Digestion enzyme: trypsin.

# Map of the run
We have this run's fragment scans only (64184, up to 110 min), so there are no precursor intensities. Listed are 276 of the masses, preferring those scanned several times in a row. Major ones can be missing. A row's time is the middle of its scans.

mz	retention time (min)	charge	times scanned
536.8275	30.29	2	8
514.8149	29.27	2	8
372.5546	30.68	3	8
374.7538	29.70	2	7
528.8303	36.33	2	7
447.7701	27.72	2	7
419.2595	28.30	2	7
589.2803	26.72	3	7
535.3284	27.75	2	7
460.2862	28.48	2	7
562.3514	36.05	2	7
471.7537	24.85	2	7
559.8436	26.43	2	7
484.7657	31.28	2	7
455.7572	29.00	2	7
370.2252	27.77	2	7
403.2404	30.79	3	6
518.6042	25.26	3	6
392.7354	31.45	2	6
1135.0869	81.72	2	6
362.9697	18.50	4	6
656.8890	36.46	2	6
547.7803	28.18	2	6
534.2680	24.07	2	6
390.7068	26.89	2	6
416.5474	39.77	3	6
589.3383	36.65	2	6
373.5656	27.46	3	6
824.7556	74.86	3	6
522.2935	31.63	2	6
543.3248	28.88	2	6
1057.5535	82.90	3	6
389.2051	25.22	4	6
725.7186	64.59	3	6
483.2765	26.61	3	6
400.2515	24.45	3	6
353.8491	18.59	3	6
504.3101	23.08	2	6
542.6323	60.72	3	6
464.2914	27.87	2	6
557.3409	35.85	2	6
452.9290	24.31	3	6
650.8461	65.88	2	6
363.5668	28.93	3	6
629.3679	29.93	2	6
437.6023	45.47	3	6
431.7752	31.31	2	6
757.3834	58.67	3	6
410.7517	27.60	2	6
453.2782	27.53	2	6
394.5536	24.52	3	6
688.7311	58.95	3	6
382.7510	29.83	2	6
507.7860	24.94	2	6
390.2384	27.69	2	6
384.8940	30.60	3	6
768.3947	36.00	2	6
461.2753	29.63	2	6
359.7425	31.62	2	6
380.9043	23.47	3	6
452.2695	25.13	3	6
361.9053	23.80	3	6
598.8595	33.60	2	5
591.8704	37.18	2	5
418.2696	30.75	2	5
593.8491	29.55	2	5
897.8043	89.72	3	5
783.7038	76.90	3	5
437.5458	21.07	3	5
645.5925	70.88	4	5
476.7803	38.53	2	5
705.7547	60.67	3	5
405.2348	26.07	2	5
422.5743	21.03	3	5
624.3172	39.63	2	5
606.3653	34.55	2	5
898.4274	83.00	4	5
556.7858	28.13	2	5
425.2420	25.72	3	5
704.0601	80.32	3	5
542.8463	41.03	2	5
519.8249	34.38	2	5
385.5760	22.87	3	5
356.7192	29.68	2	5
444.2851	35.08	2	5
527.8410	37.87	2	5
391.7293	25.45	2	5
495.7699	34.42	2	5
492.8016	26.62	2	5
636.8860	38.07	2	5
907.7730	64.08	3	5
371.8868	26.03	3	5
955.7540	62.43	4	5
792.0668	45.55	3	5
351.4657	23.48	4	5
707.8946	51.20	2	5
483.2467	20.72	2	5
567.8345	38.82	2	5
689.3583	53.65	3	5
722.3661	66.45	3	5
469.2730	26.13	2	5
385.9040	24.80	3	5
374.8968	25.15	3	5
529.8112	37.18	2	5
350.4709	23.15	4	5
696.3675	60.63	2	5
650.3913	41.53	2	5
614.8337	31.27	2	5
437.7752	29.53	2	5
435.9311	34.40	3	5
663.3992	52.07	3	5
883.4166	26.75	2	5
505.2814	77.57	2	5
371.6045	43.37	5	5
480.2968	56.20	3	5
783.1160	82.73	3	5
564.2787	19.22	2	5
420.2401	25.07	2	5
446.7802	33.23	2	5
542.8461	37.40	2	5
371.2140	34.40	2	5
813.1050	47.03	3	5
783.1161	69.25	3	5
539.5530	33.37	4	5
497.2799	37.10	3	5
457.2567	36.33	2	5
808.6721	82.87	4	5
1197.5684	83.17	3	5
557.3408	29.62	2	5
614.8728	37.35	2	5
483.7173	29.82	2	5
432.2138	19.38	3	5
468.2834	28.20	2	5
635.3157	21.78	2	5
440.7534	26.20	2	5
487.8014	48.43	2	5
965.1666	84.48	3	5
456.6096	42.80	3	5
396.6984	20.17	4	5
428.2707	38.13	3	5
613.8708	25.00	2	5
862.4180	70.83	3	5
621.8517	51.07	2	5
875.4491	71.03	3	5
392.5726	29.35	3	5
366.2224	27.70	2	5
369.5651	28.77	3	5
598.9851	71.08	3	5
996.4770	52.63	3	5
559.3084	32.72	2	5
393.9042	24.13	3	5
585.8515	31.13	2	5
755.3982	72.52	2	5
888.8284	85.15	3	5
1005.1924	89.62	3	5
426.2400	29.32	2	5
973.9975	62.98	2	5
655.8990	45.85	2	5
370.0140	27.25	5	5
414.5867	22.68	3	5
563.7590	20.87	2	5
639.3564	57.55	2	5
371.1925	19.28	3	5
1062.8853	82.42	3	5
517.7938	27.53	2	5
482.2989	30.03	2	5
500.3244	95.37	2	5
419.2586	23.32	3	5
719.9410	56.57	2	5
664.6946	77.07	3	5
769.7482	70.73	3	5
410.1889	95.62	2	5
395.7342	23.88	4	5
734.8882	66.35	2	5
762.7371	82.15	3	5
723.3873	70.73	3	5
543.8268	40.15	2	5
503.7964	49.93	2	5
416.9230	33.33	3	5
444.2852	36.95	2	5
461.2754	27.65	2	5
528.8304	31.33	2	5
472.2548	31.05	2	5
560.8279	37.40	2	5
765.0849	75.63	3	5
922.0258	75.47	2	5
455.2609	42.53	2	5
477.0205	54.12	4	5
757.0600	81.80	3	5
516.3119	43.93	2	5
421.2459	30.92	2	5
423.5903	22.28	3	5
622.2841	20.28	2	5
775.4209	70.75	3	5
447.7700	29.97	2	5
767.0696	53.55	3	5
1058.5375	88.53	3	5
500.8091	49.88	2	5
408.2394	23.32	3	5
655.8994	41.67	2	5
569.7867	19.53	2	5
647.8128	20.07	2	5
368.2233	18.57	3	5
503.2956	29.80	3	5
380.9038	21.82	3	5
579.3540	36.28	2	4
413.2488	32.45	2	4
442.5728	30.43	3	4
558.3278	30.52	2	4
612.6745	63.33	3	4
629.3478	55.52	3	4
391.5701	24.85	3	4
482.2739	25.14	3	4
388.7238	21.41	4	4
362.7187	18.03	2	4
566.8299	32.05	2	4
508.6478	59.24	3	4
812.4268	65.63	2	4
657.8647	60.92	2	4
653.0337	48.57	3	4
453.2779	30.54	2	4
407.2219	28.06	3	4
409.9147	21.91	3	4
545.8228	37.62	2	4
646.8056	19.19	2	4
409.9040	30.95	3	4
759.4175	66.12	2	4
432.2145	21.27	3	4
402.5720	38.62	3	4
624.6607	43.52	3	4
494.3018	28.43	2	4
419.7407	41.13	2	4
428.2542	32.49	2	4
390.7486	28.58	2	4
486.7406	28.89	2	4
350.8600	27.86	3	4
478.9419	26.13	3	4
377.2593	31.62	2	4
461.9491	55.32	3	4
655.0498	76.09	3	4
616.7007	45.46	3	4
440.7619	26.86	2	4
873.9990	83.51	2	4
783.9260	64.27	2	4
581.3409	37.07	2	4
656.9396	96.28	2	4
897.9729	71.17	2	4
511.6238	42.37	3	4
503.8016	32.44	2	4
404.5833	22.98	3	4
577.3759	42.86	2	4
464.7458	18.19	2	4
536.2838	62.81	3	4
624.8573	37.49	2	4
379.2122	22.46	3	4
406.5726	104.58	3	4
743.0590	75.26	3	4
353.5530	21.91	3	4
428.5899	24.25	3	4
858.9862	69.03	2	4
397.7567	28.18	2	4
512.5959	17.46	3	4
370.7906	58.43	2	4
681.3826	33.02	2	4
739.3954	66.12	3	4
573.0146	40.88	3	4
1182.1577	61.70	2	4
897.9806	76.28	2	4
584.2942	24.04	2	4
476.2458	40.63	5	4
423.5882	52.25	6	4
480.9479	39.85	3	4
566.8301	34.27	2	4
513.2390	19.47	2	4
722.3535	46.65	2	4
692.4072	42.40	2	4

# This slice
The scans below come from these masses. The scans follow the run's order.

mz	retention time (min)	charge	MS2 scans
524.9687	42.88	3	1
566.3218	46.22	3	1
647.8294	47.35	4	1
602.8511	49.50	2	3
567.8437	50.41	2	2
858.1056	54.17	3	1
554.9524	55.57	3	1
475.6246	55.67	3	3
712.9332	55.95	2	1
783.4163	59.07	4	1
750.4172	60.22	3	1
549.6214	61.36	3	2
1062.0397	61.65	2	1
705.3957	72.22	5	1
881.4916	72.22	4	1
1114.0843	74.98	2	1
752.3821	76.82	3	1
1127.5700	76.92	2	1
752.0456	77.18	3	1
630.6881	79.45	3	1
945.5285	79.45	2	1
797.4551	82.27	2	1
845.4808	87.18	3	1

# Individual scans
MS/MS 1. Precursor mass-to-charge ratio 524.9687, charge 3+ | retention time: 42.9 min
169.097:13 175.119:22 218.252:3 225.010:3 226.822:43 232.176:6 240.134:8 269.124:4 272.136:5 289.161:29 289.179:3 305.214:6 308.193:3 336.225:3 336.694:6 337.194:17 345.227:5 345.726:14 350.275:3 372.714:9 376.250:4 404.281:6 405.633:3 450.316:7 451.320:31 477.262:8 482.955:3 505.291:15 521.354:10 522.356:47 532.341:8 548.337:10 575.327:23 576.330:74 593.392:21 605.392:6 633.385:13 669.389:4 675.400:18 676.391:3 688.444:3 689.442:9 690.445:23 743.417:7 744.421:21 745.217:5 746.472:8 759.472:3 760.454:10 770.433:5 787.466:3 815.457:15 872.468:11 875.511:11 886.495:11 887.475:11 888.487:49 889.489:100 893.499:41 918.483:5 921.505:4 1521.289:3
Sequence: [TMTpro]-DGVVQTM[Oxidation]AK[TMTpro] (secure, 99%)
Marked peaks:
451.320: y_1
522.356: y_2
669.389: y_3
770.433: y_4
477.262: b_2
576.330: b_3
675.400: b_4
605.392: y_3-CH4SO
886.495: b_6-H2O
887.475: b_6-NH3
548.337: a_3
305.214: intact tag

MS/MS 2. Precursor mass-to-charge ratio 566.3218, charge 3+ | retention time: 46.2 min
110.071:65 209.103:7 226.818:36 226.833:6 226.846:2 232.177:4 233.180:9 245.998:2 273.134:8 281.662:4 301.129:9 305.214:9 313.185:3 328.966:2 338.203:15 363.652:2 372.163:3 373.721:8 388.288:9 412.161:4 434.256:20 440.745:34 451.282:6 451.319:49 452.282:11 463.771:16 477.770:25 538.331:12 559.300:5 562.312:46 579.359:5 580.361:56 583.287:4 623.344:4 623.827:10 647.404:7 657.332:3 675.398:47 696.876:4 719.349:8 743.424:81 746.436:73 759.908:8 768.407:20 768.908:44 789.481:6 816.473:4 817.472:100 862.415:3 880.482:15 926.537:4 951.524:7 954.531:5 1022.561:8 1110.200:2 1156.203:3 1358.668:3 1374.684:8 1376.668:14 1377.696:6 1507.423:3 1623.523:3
Sequence: [TMTpro]-EQLAAHYEK[TMTpro] (secure, 99%)
Marked peaks:
451.319: y_1
580.361: y_2
743.424: y_3
880.482: y_4
440.745: y_4++
951.524: y_5
1022.561: y_6
434.256: b_1
562.312: b_2
675.398: b_3
746.436: b_4
817.472: b_5
954.531: b_6
477.770: b_6++
559.300: b_7++
623.827: b_8++
623.344: y_8-H2O++
647.404: a_3
789.481: a_5
926.537: a_6
209.103: int AH
273.134: int HY-CO
301.129: int HY
313.185: int QLA
372.163: int AHY
110.071: immonium H
305.214: intact tag

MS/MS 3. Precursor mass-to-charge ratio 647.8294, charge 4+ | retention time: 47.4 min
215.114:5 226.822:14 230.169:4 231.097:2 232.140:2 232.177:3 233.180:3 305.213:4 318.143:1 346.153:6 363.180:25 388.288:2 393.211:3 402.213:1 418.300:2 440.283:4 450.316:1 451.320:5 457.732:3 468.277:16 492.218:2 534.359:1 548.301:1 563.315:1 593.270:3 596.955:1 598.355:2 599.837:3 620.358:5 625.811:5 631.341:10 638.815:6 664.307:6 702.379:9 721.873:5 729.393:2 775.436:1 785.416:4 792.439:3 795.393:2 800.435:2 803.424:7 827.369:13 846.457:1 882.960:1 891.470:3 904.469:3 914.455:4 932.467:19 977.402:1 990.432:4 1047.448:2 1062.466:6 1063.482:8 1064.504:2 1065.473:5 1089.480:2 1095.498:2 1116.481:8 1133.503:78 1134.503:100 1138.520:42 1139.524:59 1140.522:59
Sequence: [TMTpro]-NEMSK[TMTpro]EDM[Oxidation]QAAMM[Oxidation]K[TMTpro] (favoured, 80%)
Marked peaks:
451.320: y_1
598.355: y_2
729.393: y_3
800.435: y_4
548.301: b_2
599.837: b_5++
721.873: b_7++
795.393: b_8++
534.359: y_2-CH4SO
305.213: intact tag

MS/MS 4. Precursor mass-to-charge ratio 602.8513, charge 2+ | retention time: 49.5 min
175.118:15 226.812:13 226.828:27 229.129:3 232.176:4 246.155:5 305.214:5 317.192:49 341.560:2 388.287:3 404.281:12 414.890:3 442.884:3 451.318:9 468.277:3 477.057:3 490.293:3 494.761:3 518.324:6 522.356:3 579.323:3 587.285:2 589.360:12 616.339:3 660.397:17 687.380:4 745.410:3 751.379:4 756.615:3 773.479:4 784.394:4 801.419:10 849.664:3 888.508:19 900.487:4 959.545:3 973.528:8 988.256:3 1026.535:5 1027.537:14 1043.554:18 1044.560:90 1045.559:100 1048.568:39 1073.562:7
Sequence: [TMTpro]-VNAALDAAR (secure, 99%)
Marked peaks:
175.118: y_1
246.155: y_2
317.192: y_3
616.339: y_6
687.380: y_7
801.419: y_8
404.281: b_1
518.324: b_2
589.360: b_3
660.397: b_4
773.479: b_5
888.508: b_6
959.545: b_7
229.129: y_2-NH3
784.394: y_8-NH3
305.214: intact tag

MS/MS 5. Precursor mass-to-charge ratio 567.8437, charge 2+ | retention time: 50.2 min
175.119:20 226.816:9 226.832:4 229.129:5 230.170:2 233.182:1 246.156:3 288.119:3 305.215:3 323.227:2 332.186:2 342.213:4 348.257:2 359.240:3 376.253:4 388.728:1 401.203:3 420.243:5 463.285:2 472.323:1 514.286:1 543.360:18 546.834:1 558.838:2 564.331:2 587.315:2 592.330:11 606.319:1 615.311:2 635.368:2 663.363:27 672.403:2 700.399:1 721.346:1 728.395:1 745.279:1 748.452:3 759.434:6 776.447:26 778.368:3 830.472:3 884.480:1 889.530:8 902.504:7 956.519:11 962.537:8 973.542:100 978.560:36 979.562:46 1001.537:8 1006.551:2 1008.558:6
Sequence: [TMTpro]-ASEALLAR (secure, 99%)
Marked peaks:
175.119: y_1
246.156: y_2
359.240: y_3
472.323: y_4
543.360: y_5
672.403: y_6
759.434: y_7
376.253: b_1
463.285: b_2
592.330: b_3
663.363: b_4
776.447: b_5
889.530: b_6
229.129: y_2-NH3
342.213: y_3-NH3
348.257: a_1
564.331: a_3
635.368: a_4
748.452: a_5
558.838: prec-H2O++
288.119: int SEA
401.203: int SEAL
305.215: intact tag

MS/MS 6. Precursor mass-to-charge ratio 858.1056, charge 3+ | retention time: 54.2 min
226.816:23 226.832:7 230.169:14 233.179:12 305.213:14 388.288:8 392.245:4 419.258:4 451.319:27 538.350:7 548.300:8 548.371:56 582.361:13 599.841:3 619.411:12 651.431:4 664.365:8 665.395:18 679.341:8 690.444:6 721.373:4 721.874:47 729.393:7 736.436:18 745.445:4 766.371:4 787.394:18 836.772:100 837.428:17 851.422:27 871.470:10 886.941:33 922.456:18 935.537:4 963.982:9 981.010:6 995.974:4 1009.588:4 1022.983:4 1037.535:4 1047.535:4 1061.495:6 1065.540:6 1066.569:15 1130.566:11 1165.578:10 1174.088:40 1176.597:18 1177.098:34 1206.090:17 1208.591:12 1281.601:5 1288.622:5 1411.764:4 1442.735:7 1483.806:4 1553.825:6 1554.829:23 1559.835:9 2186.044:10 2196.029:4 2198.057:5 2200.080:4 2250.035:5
Sequence: [TMTpro]-NEMSK[TMTpro]EDMQAAM[Oxidation]MK[TMTpro] (secure, 99%)
Marked peaks:
451.319: y_1
582.361: y_2
729.393: y_3
871.470: y_5
1130.566: y_7
419.258: b_1
548.300: b_2
679.341: b_3
766.371: b_4
599.841: b_5++
664.365: b_6++
1442.735: b_7
721.874: b_7++
787.394: b_8++
851.422: b_9++
886.941: b_10++
922.456: b_11++
995.974: b_12++
1061.495: b_13++
665.395: y_3-CH4SO
736.436: y_4-CH4SO
1066.569: y_7-CH4SO
836.772: prec-CH4SO+++
305.213: intact tag

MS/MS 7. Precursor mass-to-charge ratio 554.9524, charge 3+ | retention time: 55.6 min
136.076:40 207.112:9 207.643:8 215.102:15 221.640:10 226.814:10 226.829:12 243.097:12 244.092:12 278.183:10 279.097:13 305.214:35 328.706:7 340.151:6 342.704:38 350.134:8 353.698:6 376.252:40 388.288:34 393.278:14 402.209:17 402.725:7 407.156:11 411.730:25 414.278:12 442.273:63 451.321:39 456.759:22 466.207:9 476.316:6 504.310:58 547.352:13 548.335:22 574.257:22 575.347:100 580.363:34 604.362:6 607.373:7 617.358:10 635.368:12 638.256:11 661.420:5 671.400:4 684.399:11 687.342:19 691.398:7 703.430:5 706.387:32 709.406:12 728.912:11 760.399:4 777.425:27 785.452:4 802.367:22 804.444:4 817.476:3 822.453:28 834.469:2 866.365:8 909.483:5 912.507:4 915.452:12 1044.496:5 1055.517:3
Sequence: [TMTpro]-HIEIDLGDSGM[Oxidation]R (secure, 99%)
Marked peaks:
466.207: y_4
638.256: y_6
866.365: y_8
442.273: b_1
221.640: b_1++
278.183: b_2++
684.399: b_3
342.704: b_3++
912.507: b_5
456.759: b_5++
402.209: y_4-CH4SO
574.257: y_6-CH4SO
687.342: y_7-CH4SO
802.367: y_8-CH4SO
915.452: y_9-CH4SO
1044.496: y_10-CH4SO
414.278: a_1
305.214: intact tag

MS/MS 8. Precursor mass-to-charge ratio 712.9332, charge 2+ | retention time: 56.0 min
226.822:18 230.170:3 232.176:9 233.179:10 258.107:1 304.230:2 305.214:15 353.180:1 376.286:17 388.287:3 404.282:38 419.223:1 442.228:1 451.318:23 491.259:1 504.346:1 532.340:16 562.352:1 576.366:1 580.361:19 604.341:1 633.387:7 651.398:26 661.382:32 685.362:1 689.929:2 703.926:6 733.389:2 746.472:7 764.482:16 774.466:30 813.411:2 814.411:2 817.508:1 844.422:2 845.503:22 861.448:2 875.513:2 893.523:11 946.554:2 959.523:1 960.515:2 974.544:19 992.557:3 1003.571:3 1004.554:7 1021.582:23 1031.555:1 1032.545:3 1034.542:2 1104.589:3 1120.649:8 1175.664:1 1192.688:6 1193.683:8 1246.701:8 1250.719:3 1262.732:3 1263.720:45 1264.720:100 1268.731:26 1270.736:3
Sequence: [TMTpro]-VQELAEK[TMTpro] (secure, 99%)
Marked peaks:
451.318: y_1
580.361: y_2
651.398: y_3
764.482: y_4
893.523: y_5
1021.582: y_6
404.282: b_1
532.340: b_2
661.382: b_3
774.466: b_4
845.503: b_5
974.544: b_6
562.352: y_2-H2O
746.472: y_4-H2O
875.513: y_5-H2O
1003.571: y_6-H2O
1004.554: y_6-NH3
376.286: a_1
504.346: a_2
633.387: a_3
817.508: a_5
946.554: a_6
703.926: prec-H2O++
258.107: int QE
442.228: int QELA
305.214: intact tag

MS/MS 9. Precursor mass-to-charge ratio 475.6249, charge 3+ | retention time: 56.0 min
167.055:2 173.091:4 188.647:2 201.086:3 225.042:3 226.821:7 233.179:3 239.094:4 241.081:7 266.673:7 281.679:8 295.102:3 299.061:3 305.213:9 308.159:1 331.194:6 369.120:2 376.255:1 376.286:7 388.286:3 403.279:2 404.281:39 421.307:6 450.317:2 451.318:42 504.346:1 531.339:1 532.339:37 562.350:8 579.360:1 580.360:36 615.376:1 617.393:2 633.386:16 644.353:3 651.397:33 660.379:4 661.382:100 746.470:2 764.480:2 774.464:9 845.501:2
The same neutral mass as scan 8, at another charge and at about the same time. Shared peaks include that scan's b_2, b_3, b_4, b_5, y_1, y_2, y_3 and y_4.
Sequence: [TMTpro]-VQELAEK[TMTpro] (secure, 99%)
Marked peaks:
451.318: y_1
580.360: y_2
651.397: y_3
764.480: y_4
404.281: b_1
532.339: b_2
661.382: b_3
774.464: b_4
845.501: b_5
562.350: y_2-H2O
281.679: y_2-H2O++
746.470: y_4-H2O
644.353: b_3-NH3
376.286: a_1
504.346: a_2
633.386: a_3
173.091: int AE-CO
201.086: int AE
305.213: intact tag

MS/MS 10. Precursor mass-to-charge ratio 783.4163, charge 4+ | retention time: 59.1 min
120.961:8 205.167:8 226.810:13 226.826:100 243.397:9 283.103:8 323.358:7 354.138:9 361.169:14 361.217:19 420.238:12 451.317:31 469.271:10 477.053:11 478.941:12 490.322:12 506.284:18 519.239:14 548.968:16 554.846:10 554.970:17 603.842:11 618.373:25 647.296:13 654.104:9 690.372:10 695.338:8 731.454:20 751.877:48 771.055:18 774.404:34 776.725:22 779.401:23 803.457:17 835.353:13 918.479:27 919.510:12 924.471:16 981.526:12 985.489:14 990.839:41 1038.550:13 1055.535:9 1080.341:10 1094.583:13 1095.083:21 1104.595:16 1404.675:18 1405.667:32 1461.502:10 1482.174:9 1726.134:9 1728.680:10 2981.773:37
Sequence: [TMTpro]-K[TMTpro]LEEHGMTQLGENHDITLDVSR (probable, 90%)
Marked peaks:
361.217: y_3
690.372: y_6
803.457: y_7
918.479: y_8
1055.535: y_9
490.322: b_3++
554.846: b_4++
554.970: b_9+++
981.526: b_12++
1038.550: b_13++
776.725: b_15+++

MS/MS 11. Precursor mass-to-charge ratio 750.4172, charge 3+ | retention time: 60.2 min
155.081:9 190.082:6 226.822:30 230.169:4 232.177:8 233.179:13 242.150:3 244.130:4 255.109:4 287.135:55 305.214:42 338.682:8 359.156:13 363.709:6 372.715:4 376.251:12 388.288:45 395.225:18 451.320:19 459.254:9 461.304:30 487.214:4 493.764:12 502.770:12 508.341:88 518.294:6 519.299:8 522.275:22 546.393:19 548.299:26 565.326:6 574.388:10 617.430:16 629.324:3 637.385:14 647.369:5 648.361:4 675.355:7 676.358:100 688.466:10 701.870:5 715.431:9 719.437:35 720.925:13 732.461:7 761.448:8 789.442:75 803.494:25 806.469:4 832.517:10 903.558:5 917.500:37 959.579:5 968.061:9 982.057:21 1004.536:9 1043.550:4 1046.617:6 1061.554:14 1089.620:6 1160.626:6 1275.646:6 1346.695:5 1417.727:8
Sequence: [TMTpro]-AGDQIQSGVDAAIK[TMTpro]PGN (secure, 99%)
Marked peaks:
190.082: y_2
287.135: y_3
719.437: y_4
832.517: y_5
903.558: y_6
1089.620: y_8
376.251: b_1
548.299: b_3
676.358: b_4
789.442: b_5
917.500: b_6
1004.536: b_7
1061.554: b_8
1160.626: b_9
1275.646: b_10
1346.695: b_11
1417.727: b_12
982.057: b_14++
1043.550: b_8-H2O
648.361: a_4
761.448: a_5
155.081: int PG
242.150: int QI
244.130: int SGV
359.156: int SGVD
546.393: int IK[TMTpro]
617.430: int AIK[TMTpro]
688.466: int AAIK[TMTpro]
305.214: intact tag

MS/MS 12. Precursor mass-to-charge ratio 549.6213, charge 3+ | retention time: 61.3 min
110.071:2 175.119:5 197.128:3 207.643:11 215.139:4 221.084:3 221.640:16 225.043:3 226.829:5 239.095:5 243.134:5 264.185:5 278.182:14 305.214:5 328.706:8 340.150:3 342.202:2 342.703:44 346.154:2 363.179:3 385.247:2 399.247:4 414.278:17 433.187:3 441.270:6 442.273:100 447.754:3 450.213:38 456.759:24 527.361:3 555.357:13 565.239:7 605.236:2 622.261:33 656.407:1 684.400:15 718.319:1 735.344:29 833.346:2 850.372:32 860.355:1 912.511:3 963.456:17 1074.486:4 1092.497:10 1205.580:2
Compared with scan 7, this peptide measures about 15.99 Da lighter. Shared peaks include scan 7's b_1, b_1++, b_2++, b_3, b_3++, b_5 and b_5++. Moved by the same mass: that scan's y_4 to 450.213, y_6 to 622.261, y_8 to 850.372.
Sequence: [TMTpro]-HIEIDLGDSGMR (secure, 99%)
Marked peaks:
175.119: y_1
363.179: y_3
450.213: y_4
565.239: y_5
622.261: y_6
735.344: y_7
850.372: y_8
963.456: y_9
1092.497: y_10
1205.580: y_11
442.273: b_1
221.640: b_1++
555.357: b_2
278.182: b_2++
684.400: b_3
342.703: b_3++
399.247: b_4++
912.511: b_5
456.759: b_5++
346.154: y_3-NH3
433.187: y_4-NH3
605.236: y_6-NH3
718.319: y_7-NH3
833.346: y_8-NH3
1074.486: y_10-H2O
447.754: b_5-H2O++
414.278: a_1
527.361: a_2
656.407: a_3
215.139: int IE-CO
243.134: int IE
342.202: int IDL
110.071: immonium H
305.214: intact tag

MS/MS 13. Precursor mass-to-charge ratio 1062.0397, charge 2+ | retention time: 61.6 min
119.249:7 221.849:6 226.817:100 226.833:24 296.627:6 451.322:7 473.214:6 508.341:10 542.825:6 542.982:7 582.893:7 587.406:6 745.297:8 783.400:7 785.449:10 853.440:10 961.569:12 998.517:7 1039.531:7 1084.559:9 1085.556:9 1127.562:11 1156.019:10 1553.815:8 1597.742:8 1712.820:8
Sequence: [TMTpro]-YEGQAWSPDNYGK[TMTpro] (probable, 90%)
Marked peaks:
451.322: y_1
508.341: y_2
785.449: y_4
1084.559: y_7
853.440: b_5
1039.531: b_6
1597.742: b_11-H2O
1085.556: y_7 isotope

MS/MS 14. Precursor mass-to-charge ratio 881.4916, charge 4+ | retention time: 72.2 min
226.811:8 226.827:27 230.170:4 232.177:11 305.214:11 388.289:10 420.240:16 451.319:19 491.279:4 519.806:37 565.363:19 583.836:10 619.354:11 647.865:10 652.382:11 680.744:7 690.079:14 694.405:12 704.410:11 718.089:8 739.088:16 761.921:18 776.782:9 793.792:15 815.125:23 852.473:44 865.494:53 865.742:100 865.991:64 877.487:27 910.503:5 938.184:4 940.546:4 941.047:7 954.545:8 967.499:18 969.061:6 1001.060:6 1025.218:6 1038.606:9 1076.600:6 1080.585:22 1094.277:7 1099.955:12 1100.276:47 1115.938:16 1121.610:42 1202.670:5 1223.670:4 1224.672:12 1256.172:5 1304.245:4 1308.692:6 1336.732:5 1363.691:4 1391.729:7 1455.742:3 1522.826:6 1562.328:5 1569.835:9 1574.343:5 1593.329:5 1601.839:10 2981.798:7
Sequence: [TMTpro]-DAK[TMTpro]DQAGIDK[TMTpro]IM[Oxidation]IDLDGTENK[TMTpro] (secure, 99%)
Marked peaks:
451.319: y_1
565.363: y_2
694.405: y_3
852.473: y_5
967.499: y_6
1080.585: y_7
1308.692: y_9
1455.742: y_10
1001.060: y_12++
420.240: b_1
491.279: b_2
1038.606: b_4
519.806: b_4++
583.836: b_5++
619.354: b_6++
647.865: b_7++
704.410: b_8++
1522.826: b_9
761.921: b_9++
652.382: b_10+++
690.079: b_11+++
739.088: b_12+++
776.782: b_13+++
815.125: b_14+++
1391.729: y_10-CH4SO
969.061: b_10-H2O++
865.494: prec-CH4SO++++
305.214: intact tag
865.742: prec-CH4SO++++ isotope
865.991: prec-CH4SO++++ 2nd isotope

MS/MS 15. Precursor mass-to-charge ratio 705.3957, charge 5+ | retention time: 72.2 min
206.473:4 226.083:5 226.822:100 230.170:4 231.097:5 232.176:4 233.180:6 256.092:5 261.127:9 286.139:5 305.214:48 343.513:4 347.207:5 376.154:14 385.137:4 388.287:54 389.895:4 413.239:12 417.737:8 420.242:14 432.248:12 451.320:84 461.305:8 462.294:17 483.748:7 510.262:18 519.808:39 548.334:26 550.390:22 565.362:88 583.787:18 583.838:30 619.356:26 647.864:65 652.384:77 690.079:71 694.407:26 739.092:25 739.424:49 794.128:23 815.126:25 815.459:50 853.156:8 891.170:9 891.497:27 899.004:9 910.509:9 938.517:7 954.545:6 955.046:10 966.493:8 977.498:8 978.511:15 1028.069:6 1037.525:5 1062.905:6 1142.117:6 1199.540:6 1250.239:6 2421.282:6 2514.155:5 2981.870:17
Same neutral mass as scan 14, in a different charge state and at about the same time. Shared peaks include scan 14's b_7++, b_10+++, b_11+++, b_12+++, b_14+++, y_1, y_2 and y_3.
Sequence: [TMTpro]-DAK[TMTpro]DQAGIDK[TMTpro]IM[Oxidation]IDLDGTENK[TMTpro] (secure, 99%)
Marked peaks:
451.320: y_1
565.362: y_2
694.407: y_3
420.242: b_1
462.294: b_3++
519.808: b_4++
583.838: b_5++
619.356: b_6++
647.864: b_7++
652.384: b_10+++
690.079: b_11+++
739.092: b_12+++
815.126: b_14+++
891.170: b_16+++
548.334: y_2-NH3
417.737: y_5-H2O++
231.097: int TE
261.127: int IM[Oxidation]
286.139: int GID
376.154: int M[Oxidation]ID
305.214: intact tag
739.424: b_12+++ isotope
815.459: b_14+++ isotope

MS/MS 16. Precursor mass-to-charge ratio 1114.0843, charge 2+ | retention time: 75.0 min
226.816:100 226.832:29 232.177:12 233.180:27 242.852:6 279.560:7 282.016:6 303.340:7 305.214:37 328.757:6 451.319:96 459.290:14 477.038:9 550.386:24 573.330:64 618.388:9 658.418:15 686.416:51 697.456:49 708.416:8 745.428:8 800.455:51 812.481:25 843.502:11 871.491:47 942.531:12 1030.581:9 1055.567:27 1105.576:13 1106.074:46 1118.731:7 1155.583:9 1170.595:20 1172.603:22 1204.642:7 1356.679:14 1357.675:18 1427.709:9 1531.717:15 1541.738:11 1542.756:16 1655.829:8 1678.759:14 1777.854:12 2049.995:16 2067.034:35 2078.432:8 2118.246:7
Sequence: [TMTpro]-PGNINAWDNEDFVK[TMTpro] (secure, 99%)
Marked peaks:
451.319: y_1
550.386: y_2
697.456: y_3
812.481: y_4
1055.567: y_6
1170.595: y_7
1356.679: y_8
1427.709: y_9
1541.738: y_10
459.290: b_2
573.330: b_3
686.416: b_4
800.455: b_5
871.491: b_6
1172.603: b_8
1155.583: b_8-NH3
658.418: a_4
843.502: a_6
1105.576: prec-NH3++
305.214: intact tag
1357.675: y_8 isotope

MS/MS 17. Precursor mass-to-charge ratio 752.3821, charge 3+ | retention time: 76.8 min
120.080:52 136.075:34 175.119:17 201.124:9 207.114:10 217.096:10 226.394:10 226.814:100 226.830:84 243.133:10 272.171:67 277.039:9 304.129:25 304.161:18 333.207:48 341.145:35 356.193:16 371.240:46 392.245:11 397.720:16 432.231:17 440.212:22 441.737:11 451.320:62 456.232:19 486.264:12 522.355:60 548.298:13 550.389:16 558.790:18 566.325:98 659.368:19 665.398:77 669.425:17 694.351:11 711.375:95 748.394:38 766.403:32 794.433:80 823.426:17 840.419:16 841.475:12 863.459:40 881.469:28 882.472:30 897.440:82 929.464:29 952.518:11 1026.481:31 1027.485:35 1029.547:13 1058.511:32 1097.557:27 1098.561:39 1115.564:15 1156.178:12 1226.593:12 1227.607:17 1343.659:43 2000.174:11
Sequence: [TMTpro]-GGFVESFSLEGEPQDVPR picked at isotope +1 (secure, 99%)
Marked peaks:
175.119: y_1
272.171: y_2
371.240: y_3
486.264: y_4
711.375: y_6
356.193: y_6++
840.419: y_7
897.440: y_8
1026.481: y_9
1226.593: y_11
566.325: b_3
665.398: b_4
794.433: b_5
881.469: b_6
1115.564: b_8
694.351: y_6-NH3
440.212: y_8-H2O++
863.459: b_6-H2O
1097.557: b_8-H2O
201.124: int SL
243.133: int LE
341.145: int PQD
120.080: immonium F
882.472: b_6 isotope
1027.485: y_9 isotope
1098.561: b_8-H2O isotope

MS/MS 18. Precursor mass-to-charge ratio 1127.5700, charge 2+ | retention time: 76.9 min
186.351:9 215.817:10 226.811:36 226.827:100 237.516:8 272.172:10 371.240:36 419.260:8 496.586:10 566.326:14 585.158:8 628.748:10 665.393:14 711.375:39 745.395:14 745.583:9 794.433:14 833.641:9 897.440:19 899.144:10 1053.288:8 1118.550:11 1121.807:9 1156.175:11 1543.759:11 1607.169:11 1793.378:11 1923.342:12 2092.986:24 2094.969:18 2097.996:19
Sequence: [TMTpro]-GGFVESFSLEGEPQDVPR (probable, 90%)
Marked peaks:
272.172: y_2
371.240: y_3
711.375: y_6
897.440: y_8
419.260: b_2
566.326: b_3
665.393: b_4
794.433: b_5
1543.759: b_12
1118.550: prec-H2O++

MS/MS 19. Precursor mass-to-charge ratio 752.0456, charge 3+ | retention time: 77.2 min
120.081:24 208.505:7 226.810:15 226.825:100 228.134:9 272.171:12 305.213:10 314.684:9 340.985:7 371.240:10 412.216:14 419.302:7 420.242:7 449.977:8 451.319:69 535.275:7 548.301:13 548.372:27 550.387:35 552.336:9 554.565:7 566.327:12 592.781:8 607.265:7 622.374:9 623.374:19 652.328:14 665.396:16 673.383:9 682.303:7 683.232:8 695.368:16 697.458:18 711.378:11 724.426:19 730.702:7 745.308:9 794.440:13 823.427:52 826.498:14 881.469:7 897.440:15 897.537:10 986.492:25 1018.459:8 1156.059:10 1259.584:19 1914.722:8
Same neutral mass as scan 18, at another charge and at about the same time. Shared peaks include that scan's b_3, b_4, b_5, y_2, y_3, y_6 and y_8.
Sequence: [TMTpro]-GGFVESFSLEGEPQDVPR (probable, 90%)
Marked peaks:
272.171: y_2
371.240: y_3
711.378: y_6
897.440: y_8
566.327: b_3
665.396: b_4
794.440: b_5
881.469: b_6
120.081: immonium F
305.213: intact tag
Further peaks fit a co-eluting peptide: [TMTpro]-QDFQYSEGVAEFVK[TMTpro] (3+, m/z 752.40): y_1 451.319, b_2 548.301, y_2 550.387, b_3 695.368, y_3 697.458, b_4 823.427, y_4 826.498, y_5 897.537, b_5 986.492, b_8 1259.584

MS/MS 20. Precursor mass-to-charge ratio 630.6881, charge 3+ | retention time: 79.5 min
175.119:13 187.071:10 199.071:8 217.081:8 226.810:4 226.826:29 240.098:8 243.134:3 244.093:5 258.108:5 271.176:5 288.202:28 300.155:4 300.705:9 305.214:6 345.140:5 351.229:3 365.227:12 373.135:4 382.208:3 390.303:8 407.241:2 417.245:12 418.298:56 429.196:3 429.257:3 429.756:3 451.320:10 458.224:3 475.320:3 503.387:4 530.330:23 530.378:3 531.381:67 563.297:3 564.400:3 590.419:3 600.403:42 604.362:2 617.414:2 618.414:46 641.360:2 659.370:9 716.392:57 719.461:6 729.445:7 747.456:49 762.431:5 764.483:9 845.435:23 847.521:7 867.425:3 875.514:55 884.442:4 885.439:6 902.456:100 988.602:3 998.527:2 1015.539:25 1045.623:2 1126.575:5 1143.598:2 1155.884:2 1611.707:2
Sequence: [TMTpro]-LLSEQLGEGEIELR (secure, 99%)
Marked peaks:
175.119: y_1
288.202: y_2
417.245: y_3
530.330: y_4
659.370: y_5
716.392: y_6
845.435: y_7
902.456: y_8
1015.539: y_9
1143.598: y_10
418.298: b_1
531.381: b_2
618.414: b_3
747.456: b_4
875.514: b_5
988.602: b_6
1045.623: b_7
271.176: y_2-NH3
641.360: y_5-H2O
884.442: y_8-H2O
1126.575: y_10-NH3
563.297: y_10-H2O++
600.403: b_3-H2O
729.445: b_4-H2O
390.303: a_1
503.387: a_2
590.419: a_3
719.461: a_4
847.521: a_5
187.071: int GE
199.071: int SE-H2O
217.081: int SE
240.098: int EQ-H2O
243.134: int EI
244.093: int GEG
258.108: int EQ
300.155: int LGE
345.140: int SEQ
373.135: int GEGE
429.196: int EGEI
458.224: int LSEQ
305.214: intact tag

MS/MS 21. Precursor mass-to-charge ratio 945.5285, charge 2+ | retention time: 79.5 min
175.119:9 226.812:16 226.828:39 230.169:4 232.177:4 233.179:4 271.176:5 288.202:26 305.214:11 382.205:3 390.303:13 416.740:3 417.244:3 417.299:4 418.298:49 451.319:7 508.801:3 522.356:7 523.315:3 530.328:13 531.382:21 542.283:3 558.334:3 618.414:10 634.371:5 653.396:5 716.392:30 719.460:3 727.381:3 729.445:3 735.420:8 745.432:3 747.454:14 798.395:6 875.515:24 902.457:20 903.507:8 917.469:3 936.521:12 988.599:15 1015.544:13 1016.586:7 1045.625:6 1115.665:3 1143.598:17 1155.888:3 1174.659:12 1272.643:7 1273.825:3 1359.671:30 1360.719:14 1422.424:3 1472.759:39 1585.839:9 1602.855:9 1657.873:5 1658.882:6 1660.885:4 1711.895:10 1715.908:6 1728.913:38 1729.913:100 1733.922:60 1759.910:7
The same neutral mass as scan 20, in a different charge state and at about the same time. Shared peaks include scan 20's y_1, y_2, y_3, y_4, y_6, y_8, y_9 and y_10.
Sequence: [TMTpro]-LLSEQLGEGEIELR (secure, 99%)
Marked peaks:
175.119: y_1
288.202: y_2
417.244: y_3
530.328: y_4
716.392: y_6
902.457: y_8
1015.544: y_9
1143.598: y_10
1272.643: y_11
1359.671: y_12
1472.759: y_13
418.298: b_1
531.382: b_2
618.414: b_3
747.454: b_4
875.515: b_5
988.599: b_6
1045.625: b_7
1174.659: b_8
1360.719: b_10
1602.855: b_12
271.176: y_2-NH3
729.445: b_4-H2O
1585.839: b_12-NH3
390.303: a_1
719.460: a_4
936.521: prec-H2O++
305.214: intact tag
Further peaks fit a co-eluting peptide: [TMTpro]-LTDTPAIVSTDADEMSTQMAK[TMTpro] (3+, m/z 945.15): y_1 451.319, y_2 522.356, b_3 634.371, y_3 653.396, b_4 735.420, b_6 903.507, b_7 1016.586, b_8 1115.665

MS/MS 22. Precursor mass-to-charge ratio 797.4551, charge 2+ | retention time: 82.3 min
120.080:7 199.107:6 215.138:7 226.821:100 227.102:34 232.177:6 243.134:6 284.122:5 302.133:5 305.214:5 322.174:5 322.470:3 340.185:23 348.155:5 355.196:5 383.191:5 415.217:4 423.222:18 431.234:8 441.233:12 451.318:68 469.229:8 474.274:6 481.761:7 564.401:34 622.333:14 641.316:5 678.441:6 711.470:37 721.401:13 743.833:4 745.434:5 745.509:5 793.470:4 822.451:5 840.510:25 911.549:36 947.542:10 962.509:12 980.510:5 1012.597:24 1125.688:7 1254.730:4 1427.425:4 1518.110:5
Sequence: ELPELTAEFIK[TMTpro] (secure, 99%)
Marked peaks:
451.318: y_1
564.401: y_2
711.470: y_3
840.510: y_4
911.549: y_5
1012.597: y_6
1125.688: y_7
1254.730: y_8
243.134: b_2
340.185: b_3
469.229: b_4
322.174: b_3-H2O
215.138: a_2
441.233: a_4
199.107: int PE-CO
227.102: int PE
284.122: int TAE-H2O
302.133: int TAE
348.155: int AEF
415.217: int ELTA
641.316: int PELTAE
120.080: immonium F
305.214: intact tag

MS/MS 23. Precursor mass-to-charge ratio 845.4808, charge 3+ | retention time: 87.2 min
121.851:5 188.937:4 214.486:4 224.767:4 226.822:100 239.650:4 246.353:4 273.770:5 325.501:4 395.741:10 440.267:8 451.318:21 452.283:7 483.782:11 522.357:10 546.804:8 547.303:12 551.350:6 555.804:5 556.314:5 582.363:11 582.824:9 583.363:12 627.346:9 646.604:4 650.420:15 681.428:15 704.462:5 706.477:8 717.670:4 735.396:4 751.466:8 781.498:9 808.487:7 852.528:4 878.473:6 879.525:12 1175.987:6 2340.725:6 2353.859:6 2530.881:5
Sequence: [TMTpro]-FVVTGASGSAALFGNAVVMK[TMTpro] (probable, 90%)
Marked peaks:
451.318: y_1
582.363: y_2
681.428: y_3
452.283: b_1
551.350: b_2
650.420: b_3
751.466: b_4
808.487: b_5
879.525: b_6

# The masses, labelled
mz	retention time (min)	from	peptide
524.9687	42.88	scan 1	[TMTpro]-DGVVQTM[Oxidation]AK[TMTpro]
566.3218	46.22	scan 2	[TMTpro]-EQLAAHYEK[TMTpro]
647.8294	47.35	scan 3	[TMTpro]-NEMSK[TMTpro]EDM[Oxidation]QAAMM[Oxidation]K[TMTpro] (uncertain)
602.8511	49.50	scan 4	[TMTpro]-VNAALDAAR
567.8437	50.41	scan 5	[TMTpro]-ASEALLAR
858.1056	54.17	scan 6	[TMTpro]-NEMSK[TMTpro]EDMQAAM[Oxidation]MK[TMTpro]
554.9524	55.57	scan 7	[TMTpro]-HIEIDLGDSGM[Oxidation]R
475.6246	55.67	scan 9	[TMTpro]-VQELAEK[TMTpro]
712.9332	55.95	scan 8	[TMTpro]-VQELAEK[TMTpro]
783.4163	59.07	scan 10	[TMTpro]-K[TMTpro]LEEHGMTQLGENHDITLDVSR
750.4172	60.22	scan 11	[TMTpro]-AGDQIQSGVDAAIK[TMTpro]PGN
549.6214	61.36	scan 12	[TMTpro]-HIEIDLGDSGMR
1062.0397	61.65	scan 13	[TMTpro]-YEGQAWSPDNYGK[TMTpro]
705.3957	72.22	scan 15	[TMTpro]-DAK[TMTpro]DQAGIDK[TMTpro]IM[Oxidation]IDLDGTENK[TMTpro]
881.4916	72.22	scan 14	[TMTpro]-DAK[TMTpro]DQAGIDK[TMTpro]IM[Oxidation]IDLDGTENK[TMTpro]
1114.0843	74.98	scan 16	[TMTpro]-PGNINAWDNEDFVK[TMTpro]
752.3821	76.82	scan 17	[TMTpro]-GGFVESFSLEGEPQDVPR picked at isotope +1
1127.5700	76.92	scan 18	[TMTpro]-GGFVESFSLEGEPQDVPR
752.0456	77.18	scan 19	[TMTpro]-GGFVESFSLEGEPQDVPR
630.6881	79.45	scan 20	[TMTpro]-LLSEQLGEGEIELR
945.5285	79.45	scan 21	[TMTpro]-LLSEQLGEGEIELR
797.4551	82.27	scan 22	ELPELTAEFIK[TMTpro]
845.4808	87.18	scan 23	[TMTpro]-FVVTGASGSAALFGNAVVMK[TMTpro]